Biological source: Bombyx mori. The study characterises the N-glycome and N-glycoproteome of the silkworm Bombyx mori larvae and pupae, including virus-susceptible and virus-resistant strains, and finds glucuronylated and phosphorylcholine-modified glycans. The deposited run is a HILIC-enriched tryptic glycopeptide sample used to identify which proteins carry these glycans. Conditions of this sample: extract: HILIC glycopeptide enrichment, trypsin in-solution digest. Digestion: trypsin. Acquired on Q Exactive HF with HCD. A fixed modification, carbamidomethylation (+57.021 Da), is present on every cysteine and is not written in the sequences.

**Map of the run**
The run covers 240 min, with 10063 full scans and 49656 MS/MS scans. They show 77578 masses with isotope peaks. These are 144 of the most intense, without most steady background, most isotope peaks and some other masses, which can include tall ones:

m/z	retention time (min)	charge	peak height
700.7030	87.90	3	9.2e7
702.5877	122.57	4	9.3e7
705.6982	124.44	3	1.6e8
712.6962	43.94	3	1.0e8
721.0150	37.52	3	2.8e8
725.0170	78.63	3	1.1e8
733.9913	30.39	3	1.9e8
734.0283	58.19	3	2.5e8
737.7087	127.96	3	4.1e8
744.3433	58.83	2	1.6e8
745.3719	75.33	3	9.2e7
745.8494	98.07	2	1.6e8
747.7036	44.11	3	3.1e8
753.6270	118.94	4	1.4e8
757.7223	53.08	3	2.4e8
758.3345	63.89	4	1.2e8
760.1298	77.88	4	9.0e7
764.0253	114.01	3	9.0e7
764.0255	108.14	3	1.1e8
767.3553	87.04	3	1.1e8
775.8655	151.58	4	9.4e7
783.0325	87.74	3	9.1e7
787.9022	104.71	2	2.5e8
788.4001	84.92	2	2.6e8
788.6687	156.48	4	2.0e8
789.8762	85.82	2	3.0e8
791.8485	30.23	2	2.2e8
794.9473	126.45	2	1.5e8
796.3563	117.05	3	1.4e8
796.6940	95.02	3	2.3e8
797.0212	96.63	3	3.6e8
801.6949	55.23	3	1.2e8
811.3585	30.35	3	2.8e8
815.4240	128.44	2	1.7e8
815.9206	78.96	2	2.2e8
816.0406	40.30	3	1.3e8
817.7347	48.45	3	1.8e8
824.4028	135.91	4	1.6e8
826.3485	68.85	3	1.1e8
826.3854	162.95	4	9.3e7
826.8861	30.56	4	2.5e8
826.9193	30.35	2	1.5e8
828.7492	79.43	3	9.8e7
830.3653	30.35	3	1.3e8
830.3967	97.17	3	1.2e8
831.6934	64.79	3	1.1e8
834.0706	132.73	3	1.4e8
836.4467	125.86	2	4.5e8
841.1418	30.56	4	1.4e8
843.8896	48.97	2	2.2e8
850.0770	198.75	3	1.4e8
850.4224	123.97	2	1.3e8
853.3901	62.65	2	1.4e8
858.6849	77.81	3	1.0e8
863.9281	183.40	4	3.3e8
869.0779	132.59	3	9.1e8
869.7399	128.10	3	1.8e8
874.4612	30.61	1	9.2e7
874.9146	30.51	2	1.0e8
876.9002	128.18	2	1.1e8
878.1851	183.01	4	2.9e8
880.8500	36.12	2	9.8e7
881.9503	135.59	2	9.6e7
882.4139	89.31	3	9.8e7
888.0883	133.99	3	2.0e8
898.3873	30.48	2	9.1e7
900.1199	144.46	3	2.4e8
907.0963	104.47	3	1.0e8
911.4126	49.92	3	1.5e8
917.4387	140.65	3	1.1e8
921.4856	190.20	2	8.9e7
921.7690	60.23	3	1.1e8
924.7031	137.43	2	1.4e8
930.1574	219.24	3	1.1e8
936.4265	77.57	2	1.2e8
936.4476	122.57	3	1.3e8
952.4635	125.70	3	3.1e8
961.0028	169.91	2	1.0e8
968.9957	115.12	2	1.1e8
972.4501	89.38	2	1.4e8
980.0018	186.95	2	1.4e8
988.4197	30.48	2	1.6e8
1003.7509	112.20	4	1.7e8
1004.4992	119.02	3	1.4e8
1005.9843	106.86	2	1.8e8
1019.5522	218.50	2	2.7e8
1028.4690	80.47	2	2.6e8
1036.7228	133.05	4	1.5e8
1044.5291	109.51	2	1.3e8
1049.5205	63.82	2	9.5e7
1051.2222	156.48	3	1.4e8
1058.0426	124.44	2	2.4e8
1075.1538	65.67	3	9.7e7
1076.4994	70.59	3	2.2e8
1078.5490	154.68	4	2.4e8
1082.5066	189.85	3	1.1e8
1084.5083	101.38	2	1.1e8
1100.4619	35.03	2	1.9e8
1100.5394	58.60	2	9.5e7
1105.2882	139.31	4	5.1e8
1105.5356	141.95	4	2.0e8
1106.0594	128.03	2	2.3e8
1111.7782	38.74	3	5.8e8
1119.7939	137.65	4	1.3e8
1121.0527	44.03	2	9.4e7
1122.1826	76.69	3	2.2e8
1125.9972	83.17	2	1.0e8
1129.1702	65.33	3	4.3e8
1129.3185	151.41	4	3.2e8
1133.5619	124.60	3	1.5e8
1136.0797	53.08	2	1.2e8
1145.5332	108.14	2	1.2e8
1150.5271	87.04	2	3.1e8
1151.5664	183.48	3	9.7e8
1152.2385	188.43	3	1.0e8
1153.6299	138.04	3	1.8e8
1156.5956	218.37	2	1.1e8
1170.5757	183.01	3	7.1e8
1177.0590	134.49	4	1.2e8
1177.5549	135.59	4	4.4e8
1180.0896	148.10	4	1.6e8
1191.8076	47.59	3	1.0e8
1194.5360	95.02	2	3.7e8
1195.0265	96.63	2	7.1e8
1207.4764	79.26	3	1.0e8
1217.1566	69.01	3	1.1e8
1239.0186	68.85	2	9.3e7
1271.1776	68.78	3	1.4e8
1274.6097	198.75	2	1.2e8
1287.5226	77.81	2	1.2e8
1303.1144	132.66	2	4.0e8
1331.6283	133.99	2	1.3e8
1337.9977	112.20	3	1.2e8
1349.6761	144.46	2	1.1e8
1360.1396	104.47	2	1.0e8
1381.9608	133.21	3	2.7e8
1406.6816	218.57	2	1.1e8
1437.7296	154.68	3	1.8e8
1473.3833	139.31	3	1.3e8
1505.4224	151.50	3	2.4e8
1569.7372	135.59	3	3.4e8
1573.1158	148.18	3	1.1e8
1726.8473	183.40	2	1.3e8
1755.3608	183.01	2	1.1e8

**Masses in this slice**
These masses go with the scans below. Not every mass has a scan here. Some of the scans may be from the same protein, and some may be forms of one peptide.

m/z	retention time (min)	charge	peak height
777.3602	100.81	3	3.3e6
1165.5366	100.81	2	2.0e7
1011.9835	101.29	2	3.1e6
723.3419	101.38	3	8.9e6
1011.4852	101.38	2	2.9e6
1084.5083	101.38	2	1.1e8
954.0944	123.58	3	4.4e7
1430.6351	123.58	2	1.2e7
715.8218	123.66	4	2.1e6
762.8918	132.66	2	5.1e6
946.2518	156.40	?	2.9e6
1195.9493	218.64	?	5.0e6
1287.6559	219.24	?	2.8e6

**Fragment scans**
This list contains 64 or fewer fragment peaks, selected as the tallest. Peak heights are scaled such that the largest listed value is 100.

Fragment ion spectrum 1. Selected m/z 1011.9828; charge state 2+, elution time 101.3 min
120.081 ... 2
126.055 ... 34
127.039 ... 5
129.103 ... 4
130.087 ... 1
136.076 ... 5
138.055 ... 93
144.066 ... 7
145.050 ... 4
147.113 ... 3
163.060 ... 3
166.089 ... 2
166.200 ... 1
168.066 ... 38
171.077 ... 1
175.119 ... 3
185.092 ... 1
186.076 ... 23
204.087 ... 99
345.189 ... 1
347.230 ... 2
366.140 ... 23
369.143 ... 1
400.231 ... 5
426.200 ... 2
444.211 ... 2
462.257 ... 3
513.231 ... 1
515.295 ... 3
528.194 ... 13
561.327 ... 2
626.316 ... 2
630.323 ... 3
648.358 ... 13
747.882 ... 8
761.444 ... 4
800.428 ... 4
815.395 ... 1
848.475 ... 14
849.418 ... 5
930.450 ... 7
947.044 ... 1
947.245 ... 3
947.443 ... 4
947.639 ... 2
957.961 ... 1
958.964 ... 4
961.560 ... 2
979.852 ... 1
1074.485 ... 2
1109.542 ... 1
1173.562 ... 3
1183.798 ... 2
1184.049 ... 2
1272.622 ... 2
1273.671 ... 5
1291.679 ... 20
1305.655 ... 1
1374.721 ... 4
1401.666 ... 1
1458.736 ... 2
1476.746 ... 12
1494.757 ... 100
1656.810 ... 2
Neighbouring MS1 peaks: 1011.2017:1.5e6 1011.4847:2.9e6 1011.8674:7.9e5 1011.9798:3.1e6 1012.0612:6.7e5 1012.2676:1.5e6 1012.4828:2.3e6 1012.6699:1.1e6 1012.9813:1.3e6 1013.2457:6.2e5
Peak identities:
147.113  y1
347.230  y3
462.257  y4
561.327  y5
648.358  y6
761.444  y7
848.475  y8
961.560  y9
444.211  b4
129.103  y1-H2O
130.087  y1-NH3
426.200  b4-H2O
513.231  b5-H2O
626.316  b6-H2O
138.055  HexNAc fragment oxonium
144.066  HexNAc fragment oxonium
168.066  HexNAc-2H2O oxonium
186.076  HexNAc-H2O oxonium
204.087  HexNAc oxonium
366.140  HexHexNAc oxonium
528.194  Hex2HexNAc oxonium
747.882  Y1^2
849.418  Y2^2
930.450  Y3^2
1291.679  Y0
1494.757  Y1
Putative peptide: ESNISISVDSLK carrying about 730 Da of N-glycan of unsettled composition, taking the precursor as the M+1 isotope peak
ID confidence: 90%
Protein: Hemolin (A0A8R2R6D9)

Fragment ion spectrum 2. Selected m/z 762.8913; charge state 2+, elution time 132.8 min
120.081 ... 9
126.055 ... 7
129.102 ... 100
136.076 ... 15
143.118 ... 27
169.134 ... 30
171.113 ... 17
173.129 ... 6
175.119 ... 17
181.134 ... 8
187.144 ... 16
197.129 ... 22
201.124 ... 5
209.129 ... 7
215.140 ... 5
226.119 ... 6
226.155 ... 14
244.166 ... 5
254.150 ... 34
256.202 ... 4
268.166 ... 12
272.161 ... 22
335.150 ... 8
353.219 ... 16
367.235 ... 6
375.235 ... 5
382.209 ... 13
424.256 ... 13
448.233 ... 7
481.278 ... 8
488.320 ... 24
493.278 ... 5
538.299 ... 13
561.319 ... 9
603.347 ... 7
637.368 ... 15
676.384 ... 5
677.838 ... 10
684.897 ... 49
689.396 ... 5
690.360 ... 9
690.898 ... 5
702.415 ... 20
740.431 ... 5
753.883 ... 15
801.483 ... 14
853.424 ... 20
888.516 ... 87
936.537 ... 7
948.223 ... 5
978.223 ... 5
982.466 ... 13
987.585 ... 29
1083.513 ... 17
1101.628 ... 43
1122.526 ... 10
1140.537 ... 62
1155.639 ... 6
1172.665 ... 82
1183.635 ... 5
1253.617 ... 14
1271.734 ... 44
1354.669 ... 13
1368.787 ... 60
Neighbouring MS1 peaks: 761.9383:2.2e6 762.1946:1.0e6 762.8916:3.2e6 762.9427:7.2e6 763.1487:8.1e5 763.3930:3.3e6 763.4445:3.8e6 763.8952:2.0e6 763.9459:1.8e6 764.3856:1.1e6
Peak identities:
175.119  y1
335.150  y2
448.233  y3
561.319  y4
690.360  y5
853.424  y6
982.466  y7
1083.513  y8
1140.537  y9
1253.617  y10
1354.669  y11
677.838  y11^2
171.113  b2
272.161  b3
1122.526  y9-H2O
254.150  b3-H2O
367.235  b4-H2O
424.256  b5-H2O
143.118  a2
244.166  a3
753.883  parent-H2O^2
136.076  imm(Y)
Putative peptide: AVTLGTEYELICR
ID confidence: 99%
Protein: Hemolin (A0A8R2R6D9)

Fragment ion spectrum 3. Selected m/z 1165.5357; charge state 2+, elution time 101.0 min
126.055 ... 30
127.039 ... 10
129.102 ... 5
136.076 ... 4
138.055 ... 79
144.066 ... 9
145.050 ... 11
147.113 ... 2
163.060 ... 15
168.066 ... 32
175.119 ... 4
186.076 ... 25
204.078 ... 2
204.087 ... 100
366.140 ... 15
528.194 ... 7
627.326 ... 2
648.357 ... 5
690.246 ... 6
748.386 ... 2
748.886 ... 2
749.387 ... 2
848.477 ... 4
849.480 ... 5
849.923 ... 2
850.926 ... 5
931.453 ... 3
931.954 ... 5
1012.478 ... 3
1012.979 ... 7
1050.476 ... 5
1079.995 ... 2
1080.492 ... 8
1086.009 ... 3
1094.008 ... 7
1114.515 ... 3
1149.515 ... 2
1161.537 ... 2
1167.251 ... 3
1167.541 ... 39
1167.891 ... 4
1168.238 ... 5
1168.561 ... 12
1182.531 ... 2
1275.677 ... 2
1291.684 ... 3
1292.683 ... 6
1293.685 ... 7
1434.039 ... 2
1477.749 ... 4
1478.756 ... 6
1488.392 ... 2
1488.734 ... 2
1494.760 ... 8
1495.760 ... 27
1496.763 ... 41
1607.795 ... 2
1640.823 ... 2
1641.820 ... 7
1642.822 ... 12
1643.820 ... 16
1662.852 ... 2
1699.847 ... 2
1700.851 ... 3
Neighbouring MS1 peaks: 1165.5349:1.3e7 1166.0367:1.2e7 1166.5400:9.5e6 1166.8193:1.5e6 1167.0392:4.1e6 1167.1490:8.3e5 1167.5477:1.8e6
Peak identities:
147.113  y1
648.357  y6
848.477  y8
129.102  y1-H2O
138.055  HexNAc fragment oxonium
144.066  HexNAc fragment oxonium
168.066  HexNAc-2H2O oxonium
186.076  HexNAc-H2O oxonium
204.087  HexNAc oxonium
366.140  HexHexNAc oxonium
528.194  Hex2HexNAc oxonium
1291.684  Y0
1494.760  Y1
1640.823  Y1+Fuc
Putative peptide: ESN(HexNAc2Hex3Fuc1)ISISVDSLK
ID confidence: 90%
Protein: Hemolin (A0A8R2R6D9)

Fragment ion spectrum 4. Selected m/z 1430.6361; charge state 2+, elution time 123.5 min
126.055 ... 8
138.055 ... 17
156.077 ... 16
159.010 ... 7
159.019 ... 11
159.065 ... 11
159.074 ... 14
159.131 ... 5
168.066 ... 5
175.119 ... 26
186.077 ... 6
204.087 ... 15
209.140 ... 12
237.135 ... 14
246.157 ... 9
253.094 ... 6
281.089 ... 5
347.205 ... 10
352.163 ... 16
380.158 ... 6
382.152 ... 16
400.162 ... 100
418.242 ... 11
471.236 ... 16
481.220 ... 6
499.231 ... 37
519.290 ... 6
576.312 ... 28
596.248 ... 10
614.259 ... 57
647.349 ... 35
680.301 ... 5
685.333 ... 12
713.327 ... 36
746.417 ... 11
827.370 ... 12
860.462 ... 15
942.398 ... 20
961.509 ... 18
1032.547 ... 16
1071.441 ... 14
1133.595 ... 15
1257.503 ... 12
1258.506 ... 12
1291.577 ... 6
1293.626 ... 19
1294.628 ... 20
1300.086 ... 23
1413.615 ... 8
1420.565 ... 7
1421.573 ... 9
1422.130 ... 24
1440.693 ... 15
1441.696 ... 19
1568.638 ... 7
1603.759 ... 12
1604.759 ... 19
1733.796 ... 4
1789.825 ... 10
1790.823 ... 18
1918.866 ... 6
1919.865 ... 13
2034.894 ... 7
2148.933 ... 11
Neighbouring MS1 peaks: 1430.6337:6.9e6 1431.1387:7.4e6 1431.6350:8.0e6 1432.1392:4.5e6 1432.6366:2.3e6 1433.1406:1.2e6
Peak identities:
175.119  y1
246.157  y2
347.205  y3
418.242  y4
519.290  y5
576.312  y6
647.349  y7
746.417  y8
860.462  y9
961.509  y10
1032.547  y11
1133.595  y12
1293.626  y13
1440.693  y14
1603.759  y15
1789.825  y17
1918.866  y18
400.162  b3
499.231  b4
614.259  b5
713.327  b6
827.370  b7
942.398  b8
1071.441  b9
1257.503  b11
1420.565  b12
382.152  b3-H2O
481.220  b4-H2O
596.248  b5-H2O
471.236  a4
685.333  a6
1422.130  parent-NH3^2
209.140  internal HV-CO
237.135  internal HV
253.094  internal DH
352.163  internal DHV
1258.506  b11+i
1294.628  y13+i
1421.573  b12+i
1441.696  y14+i
1604.759  y15+i
1790.823  y17+i
1919.865  y18+i
Putative peptide: FDHVDVNDEGEYFCTATNVAGTATAR
ID confidence: 99%
Protein: Hemolin (A0A8R2R6D9)

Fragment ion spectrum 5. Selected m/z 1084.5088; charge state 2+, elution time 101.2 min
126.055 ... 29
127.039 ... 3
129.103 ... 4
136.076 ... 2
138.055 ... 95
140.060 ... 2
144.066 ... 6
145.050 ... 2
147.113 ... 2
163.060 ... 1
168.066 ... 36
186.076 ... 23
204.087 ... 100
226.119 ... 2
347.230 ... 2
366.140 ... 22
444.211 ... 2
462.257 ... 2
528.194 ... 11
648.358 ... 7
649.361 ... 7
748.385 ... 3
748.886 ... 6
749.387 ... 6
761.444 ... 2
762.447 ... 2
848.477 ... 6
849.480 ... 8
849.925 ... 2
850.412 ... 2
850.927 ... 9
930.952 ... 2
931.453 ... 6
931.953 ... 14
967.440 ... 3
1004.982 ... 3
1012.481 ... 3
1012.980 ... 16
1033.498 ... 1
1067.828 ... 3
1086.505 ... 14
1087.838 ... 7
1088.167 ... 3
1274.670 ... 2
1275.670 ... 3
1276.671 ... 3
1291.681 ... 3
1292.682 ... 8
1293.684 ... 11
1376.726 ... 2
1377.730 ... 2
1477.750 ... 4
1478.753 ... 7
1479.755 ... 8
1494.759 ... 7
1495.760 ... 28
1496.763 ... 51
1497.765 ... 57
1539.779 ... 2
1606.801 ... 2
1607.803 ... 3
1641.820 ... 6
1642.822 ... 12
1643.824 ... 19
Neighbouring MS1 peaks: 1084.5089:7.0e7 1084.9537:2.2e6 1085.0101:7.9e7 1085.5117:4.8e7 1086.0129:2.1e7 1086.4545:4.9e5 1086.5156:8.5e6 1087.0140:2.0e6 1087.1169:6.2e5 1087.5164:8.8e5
Peak identities:
147.113  y1
347.230  y3
462.257  y4
648.358  y6
761.444  y7
848.477  y8
444.211  b4
129.103  y1-H2O
138.055  HexNAc fragment oxonium
144.066  HexNAc fragment oxonium
168.066  HexNAc-2H2O oxonium
186.076  HexNAc-H2O oxonium
204.087  HexNAc oxonium
366.140  HexHexNAc oxonium
528.194  Hex2HexNAc oxonium
1291.681  Y0
1494.759  Y1
Putative peptide: ESN(HexNAc2Hex2Fuc1)ISISVDSLK
ID confidence: 90%
Protein: Hemolin (A0A8R2R6D9)

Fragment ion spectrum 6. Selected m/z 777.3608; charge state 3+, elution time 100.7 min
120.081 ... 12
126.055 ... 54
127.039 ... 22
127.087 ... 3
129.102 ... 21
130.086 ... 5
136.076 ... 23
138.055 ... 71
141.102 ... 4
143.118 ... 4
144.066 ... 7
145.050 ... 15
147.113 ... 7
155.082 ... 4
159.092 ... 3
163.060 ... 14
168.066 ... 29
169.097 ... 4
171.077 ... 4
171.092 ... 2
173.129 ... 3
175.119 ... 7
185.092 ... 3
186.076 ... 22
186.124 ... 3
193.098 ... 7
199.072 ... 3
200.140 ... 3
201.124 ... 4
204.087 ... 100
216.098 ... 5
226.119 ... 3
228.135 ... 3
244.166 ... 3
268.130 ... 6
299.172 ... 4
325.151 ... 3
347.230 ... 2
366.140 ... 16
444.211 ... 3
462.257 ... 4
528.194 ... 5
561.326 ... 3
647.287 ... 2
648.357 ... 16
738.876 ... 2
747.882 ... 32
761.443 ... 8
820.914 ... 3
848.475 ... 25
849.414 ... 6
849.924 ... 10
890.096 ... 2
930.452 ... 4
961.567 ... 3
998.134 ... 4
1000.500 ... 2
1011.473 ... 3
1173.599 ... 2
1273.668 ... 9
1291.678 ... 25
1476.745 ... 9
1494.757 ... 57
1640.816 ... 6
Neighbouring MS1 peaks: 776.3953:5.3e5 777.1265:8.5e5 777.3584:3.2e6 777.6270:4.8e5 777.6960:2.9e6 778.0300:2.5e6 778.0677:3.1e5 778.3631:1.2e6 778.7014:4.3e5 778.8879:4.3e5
Peak identities:
147.113  y1
347.230  y3
462.257  y4
561.326  y5
648.357  y6
761.443  y7
848.475  y8
961.567  y9
444.211  b4
129.102  y1-H2O
130.086  y1-NH3
199.072  b2-H2O
138.055  HexNAc fragment oxonium
144.066  HexNAc fragment oxonium
168.066  HexNAc-2H2O oxonium
186.076  HexNAc-H2O oxonium
204.087  HexNAc oxonium
366.140  HexHexNAc oxonium
528.194  Hex2HexNAc oxonium
747.882  Y1^2
820.914  Y1+Fuc^2
930.452  Y3^2
1011.473  Y4^2
1291.678  Y0
1494.757  Y1
1640.816  Y1+Fuc
173.129  internal IS-CO
200.140  internal NI-CO
201.124  internal IS
228.135  internal NI
Putative peptide: ESNISISVDSLK with an N-glycan of about 1038 Da, composition not settled
ID confidence: 90%
Protein: Hemolin (A0A8R2R6D9)

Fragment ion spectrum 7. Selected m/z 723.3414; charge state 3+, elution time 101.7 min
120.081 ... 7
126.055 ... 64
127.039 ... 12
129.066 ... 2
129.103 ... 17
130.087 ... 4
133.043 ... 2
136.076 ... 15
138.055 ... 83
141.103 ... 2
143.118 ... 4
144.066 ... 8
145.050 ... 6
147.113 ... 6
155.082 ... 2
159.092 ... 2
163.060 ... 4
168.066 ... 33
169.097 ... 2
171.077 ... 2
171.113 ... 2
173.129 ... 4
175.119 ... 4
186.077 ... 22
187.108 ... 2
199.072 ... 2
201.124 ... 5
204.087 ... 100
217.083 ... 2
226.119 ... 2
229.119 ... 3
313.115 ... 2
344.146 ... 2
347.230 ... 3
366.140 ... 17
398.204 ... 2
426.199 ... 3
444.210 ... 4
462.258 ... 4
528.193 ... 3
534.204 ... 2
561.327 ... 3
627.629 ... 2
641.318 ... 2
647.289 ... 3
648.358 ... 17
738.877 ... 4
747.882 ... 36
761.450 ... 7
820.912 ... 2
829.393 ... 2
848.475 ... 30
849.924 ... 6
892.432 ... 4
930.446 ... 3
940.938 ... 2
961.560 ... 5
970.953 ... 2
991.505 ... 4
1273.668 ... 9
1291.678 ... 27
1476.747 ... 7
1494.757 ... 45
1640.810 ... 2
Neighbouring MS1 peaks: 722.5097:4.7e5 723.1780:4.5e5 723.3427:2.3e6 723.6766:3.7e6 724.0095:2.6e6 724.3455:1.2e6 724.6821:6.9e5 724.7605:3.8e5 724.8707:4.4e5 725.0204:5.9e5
Peak identities:
147.113  y1
347.230  y3
462.258  y4
561.327  y5
648.358  y6
761.450  y7
848.475  y8
961.560  y9
217.083  b2
444.210  b4
129.103  y1-H2O
130.087  y1-NH3
199.072  b2-H2O
313.115  b3-H2O
426.199  b4-H2O
138.055  HexNAc fragment oxonium
144.066  HexNAc fragment oxonium
168.066  HexNAc-2H2O oxonium
186.077  HexNAc-H2O oxonium
204.087  HexNAc oxonium
366.140  HexHexNAc oxonium
528.193  Hex2HexNAc oxonium
747.882  Y1^2
820.912  Y1+Fuc^2
930.446  Y3^2
1291.678  Y0
1494.757  Y1
1640.810  Y1+Fuc
169.097  internal SV-H2O
173.129  internal IS-CO
187.108  internal SV
201.124  internal IS
Putative peptide: ESN(HexNAc2Hex2Fuc1)ISISVDSLK
ID confidence: 90%
Protein: Hemolin (A0A8R2R6D9)

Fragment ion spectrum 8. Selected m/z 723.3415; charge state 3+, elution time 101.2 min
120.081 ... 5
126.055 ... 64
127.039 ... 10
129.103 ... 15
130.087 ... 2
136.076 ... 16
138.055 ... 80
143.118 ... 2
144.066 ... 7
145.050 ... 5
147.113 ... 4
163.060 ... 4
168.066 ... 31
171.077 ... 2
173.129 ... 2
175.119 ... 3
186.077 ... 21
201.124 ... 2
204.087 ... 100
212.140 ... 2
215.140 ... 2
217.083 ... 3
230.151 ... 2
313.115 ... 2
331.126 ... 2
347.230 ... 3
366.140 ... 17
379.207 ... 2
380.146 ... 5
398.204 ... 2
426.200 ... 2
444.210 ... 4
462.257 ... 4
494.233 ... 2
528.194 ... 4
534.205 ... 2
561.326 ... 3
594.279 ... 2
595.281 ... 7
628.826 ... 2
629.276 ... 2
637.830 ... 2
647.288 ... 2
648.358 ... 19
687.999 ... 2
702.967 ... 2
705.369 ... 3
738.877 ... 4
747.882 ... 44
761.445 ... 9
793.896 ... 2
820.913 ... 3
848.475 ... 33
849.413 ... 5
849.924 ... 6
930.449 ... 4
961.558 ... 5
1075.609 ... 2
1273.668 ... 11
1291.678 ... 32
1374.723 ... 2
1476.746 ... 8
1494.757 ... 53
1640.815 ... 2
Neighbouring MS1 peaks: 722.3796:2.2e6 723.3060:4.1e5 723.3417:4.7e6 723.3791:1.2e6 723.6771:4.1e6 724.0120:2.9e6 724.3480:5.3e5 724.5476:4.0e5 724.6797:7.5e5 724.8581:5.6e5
Peak identities:
147.113  y1
347.230  y3
462.257  y4
561.326  y5
648.358  y6
761.445  y7
848.475  y8
961.558  y9
1075.609  y10
217.083  b2
331.126  b3
444.210  b4
129.103  y1-H2O
130.087  y1-NH3
313.115  b3-H2O
426.200  b4-H2O
138.055  HexNAc fragment oxonium
144.066  HexNAc fragment oxonium
168.066  HexNAc-2H2O oxonium
186.077  HexNAc-H2O oxonium
204.087  HexNAc oxonium
366.140  HexHexNAc oxonium
528.194  Hex2HexNAc oxonium
747.882  Y1^2
820.913  Y1+Fuc^2
930.449  Y3^2
1291.678  Y0
1494.757  Y1
1640.815  Y1+Fuc
173.129  internal IS-CO
201.124  internal IS
Putative peptide: ESN(HexNAc2Hex2Fuc1)ISISVDSLK
ID confidence: 90%
Protein: Hemolin (A0A8R2R6D9)

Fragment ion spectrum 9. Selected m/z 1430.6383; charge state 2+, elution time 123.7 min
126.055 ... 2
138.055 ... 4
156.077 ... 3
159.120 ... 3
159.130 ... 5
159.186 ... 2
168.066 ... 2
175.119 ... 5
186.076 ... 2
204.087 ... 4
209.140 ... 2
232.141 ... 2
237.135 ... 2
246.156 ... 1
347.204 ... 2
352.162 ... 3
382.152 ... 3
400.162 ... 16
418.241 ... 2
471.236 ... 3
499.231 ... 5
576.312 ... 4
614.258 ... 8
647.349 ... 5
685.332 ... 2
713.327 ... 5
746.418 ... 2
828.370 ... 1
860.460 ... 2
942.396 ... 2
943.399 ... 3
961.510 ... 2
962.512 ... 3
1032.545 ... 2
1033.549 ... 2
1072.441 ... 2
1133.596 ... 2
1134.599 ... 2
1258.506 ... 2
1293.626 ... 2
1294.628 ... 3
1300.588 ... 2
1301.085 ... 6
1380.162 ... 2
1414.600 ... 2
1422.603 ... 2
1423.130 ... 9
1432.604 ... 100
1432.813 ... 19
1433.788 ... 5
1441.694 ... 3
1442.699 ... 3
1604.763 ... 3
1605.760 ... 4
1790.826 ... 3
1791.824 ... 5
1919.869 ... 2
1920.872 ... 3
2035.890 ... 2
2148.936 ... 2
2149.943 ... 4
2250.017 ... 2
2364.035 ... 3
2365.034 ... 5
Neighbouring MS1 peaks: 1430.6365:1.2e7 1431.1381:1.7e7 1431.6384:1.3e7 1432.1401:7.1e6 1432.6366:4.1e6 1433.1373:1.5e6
Same precursor as scan 4 and at about the same time. Shared peaks include scan 4's y6, y7, y8, y9, y10, y11, y12 and y13.
Peak identities:
175.119  y1
246.156  y2
347.204  y3
418.241  y4
576.312  y6
647.349  y7
746.418  y8
860.460  y9
961.510  y10
1032.545  y11
1133.596  y12
1293.626  y13
400.162  b3
499.231  b4
614.258  b5
713.327  b6
942.396  b8
382.152  b3-H2O
471.236  a4
685.332  a6
352.162  internal DHV
962.512  y10+i
1033.549  y11+i
1134.599  y12+i
Putative peptide: FDHVDVNDEGEYFCTATNVAGTATAR
ID confidence: 99%
Protein: Hemolin (A0A8R2R6D9)

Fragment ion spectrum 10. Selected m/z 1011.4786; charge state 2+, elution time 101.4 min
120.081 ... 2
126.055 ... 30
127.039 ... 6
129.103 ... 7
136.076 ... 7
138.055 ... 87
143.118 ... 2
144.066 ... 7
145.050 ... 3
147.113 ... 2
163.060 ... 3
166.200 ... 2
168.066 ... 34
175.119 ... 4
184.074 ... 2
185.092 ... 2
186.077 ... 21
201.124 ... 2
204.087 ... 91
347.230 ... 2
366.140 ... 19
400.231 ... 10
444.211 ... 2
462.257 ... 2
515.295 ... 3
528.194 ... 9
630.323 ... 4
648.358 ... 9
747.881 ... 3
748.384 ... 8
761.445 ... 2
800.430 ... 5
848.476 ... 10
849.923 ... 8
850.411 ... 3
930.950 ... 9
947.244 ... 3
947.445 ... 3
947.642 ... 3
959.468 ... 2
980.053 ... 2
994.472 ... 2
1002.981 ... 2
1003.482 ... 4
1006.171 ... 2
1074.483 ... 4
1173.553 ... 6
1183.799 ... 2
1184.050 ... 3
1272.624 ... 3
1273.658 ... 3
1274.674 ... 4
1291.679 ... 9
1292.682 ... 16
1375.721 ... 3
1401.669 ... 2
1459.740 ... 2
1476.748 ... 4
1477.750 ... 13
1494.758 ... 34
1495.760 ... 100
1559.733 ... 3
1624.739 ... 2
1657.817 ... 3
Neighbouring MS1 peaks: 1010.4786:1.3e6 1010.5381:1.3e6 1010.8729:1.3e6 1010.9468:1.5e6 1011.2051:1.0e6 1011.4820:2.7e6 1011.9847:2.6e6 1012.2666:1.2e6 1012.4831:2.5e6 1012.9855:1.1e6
Peak identities:
147.113  y1
347.230  y3
462.257  y4
648.358  y6
761.445  y7
848.476  y8
444.211  b4
129.103  y1-H2O
138.055  HexNAc fragment oxonium
144.066  HexNAc fragment oxonium
168.066  HexNAc-2H2O oxonium
186.077  HexNAc-H2O oxonium
204.087  HexNAc oxonium
366.140  HexHexNAc oxonium
528.194  Hex2HexNAc oxonium
747.881  Y1^2
1291.679  Y0
1494.758  Y1
201.124  internal IS
Putative peptide: ESN(HexNAc2Hex2)ISISVDSLK
ID confidence: 90%
Protein: Hemolin (A0A8R2R6D9)

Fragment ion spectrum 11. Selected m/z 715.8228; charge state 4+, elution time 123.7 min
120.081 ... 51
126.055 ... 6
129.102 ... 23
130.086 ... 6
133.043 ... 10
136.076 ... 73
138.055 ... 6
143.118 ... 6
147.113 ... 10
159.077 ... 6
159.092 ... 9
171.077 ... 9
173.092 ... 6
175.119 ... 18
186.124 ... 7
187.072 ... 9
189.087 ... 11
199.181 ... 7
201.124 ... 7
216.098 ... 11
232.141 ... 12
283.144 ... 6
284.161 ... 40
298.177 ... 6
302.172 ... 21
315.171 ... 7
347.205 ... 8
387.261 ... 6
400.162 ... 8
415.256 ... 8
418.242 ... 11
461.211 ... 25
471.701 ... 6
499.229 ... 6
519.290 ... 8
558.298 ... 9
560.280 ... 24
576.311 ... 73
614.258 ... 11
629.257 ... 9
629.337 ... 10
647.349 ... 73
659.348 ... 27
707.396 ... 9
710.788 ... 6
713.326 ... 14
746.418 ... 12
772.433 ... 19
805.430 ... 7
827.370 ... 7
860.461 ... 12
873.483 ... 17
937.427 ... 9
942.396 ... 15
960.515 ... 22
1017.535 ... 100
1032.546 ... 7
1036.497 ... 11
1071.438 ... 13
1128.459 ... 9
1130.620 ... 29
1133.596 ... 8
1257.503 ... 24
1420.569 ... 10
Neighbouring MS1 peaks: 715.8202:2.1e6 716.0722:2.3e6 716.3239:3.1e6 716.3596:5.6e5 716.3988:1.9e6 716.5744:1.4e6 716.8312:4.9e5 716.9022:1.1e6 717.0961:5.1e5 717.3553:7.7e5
The same neutral mass as scan 9, at another charge and at about the same time. The peaks in common include that scan's y3, y4, y6, y7, y8, y9, y11 and y12.
Peak identities:
175.119  y1
347.205  y3
418.242  y4
519.290  y5
576.311  y6
647.349  y7
746.418  y8
860.461  y9
1032.546  y11
1133.596  y12
400.162  b3
499.229  b4
614.258  b5
713.326  b6
827.370  b7
942.396  b8
471.701  b8^2
1071.438  b9
1128.459  b10
1257.503  b11
629.257  b11^2
1420.569  b12
710.788  b12^2
558.298  y6-H2O
629.337  y7-H2O
315.171  y7-H2O^2
159.077  internal GT
173.092  internal TA
187.072  internal EG
216.098  internal TN
120.081  imm(F)
133.043  imm(C(cam))
136.076  imm(Y)
Putative peptide: FDHVDVNDEGEYFCTATNVAGTATAR
ID confidence: 99%
Protein: Hemolin (A0A8R2R6D9)

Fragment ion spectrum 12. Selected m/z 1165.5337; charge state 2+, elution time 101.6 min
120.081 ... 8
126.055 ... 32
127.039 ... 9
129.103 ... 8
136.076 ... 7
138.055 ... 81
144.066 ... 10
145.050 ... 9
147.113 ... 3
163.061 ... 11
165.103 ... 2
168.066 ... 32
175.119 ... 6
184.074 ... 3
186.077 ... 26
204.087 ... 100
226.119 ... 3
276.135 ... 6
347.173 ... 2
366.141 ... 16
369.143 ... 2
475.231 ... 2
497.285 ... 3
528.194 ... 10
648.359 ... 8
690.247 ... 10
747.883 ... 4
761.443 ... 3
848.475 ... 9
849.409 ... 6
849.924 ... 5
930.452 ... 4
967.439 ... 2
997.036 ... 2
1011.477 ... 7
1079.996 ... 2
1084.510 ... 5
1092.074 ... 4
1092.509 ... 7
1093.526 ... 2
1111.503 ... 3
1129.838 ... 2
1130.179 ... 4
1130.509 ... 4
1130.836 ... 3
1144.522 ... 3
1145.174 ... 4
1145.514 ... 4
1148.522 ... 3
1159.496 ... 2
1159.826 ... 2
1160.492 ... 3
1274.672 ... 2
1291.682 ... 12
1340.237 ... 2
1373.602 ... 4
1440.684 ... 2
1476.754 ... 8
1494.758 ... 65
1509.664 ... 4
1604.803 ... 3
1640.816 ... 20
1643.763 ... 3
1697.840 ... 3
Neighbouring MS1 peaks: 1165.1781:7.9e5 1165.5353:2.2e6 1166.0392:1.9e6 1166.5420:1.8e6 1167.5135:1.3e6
Peak identities:
147.113  y1
648.359  y6
761.443  y7
848.475  y8
129.103  y1-H2O
138.055  HexNAc fragment oxonium
144.066  HexNAc fragment oxonium
168.066  HexNAc-2H2O oxonium
186.077  HexNAc-H2O oxonium
204.087  HexNAc oxonium
366.141  HexHexNAc oxonium
528.194  Hex2HexNAc oxonium
747.883  Y1^2
849.409  Y2^2
930.452  Y3^2
1011.477  Y4^2
1092.509  Y5^2
1291.682  Y0
1494.758  Y1
1640.816  Y1+Fuc
1697.840  Y2
Putative peptide: ESN(HexNAc2Hex3Fuc1)ISISVDSLK
ID confidence: 90%
Protein: Hemolin (A0A8R2R6D9)

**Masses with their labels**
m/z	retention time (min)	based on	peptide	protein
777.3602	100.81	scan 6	ESNISISVDSLK carrying about 1038 Da of N-glycan of unsettled composition	Hemolin (A0A8R2R6D9)
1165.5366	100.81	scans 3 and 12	ESN(HexNAc2Hex3Fuc1)ISISVDSLK	Hemolin (A0A8R2R6D9)
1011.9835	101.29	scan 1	ESNISISVDSLK with an N-glycan of about 730 Da, composition not settled, taking the precursor as the M+1 isotope peak	Hemolin (A0A8R2R6D9)
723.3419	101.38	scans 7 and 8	ESN(HexNAc2Hex2Fuc1)ISISVDSLK	Hemolin (A0A8R2R6D9)
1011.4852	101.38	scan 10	ESN(HexNAc2Hex2)ISISVDSLK	Hemolin (A0A8R2R6D9)
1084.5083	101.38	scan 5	ESN(HexNAc2Hex2Fuc1)ISISVDSLK	Hemolin (A0A8R2R6D9)
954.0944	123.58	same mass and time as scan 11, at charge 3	FDHVDVNDEGEYFCTATNVAGTATAR	Hemolin (A0A8R2R6D9)
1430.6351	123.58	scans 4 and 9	FDHVDVNDEGEYFCTATNVAGTATAR	Hemolin (A0A8R2R6D9)
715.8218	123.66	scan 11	FDHVDVNDEGEYFCTATNVAGTATAR	Hemolin (A0A8R2R6D9)
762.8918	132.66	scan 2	AVTLGTEYELICR	Hemolin (A0A8R2R6D9)
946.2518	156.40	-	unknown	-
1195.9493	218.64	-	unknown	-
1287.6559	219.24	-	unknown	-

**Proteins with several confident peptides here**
- Scans 1, 2, 3, 4, 5, 6, 7, 8, 9, 10, 11 and 12: 3 peptides of Hemolin (A0A8R2R6D9). These scans cover residues 2712-2723, 2814-2826 and 2860-2885 of its 4079 residues.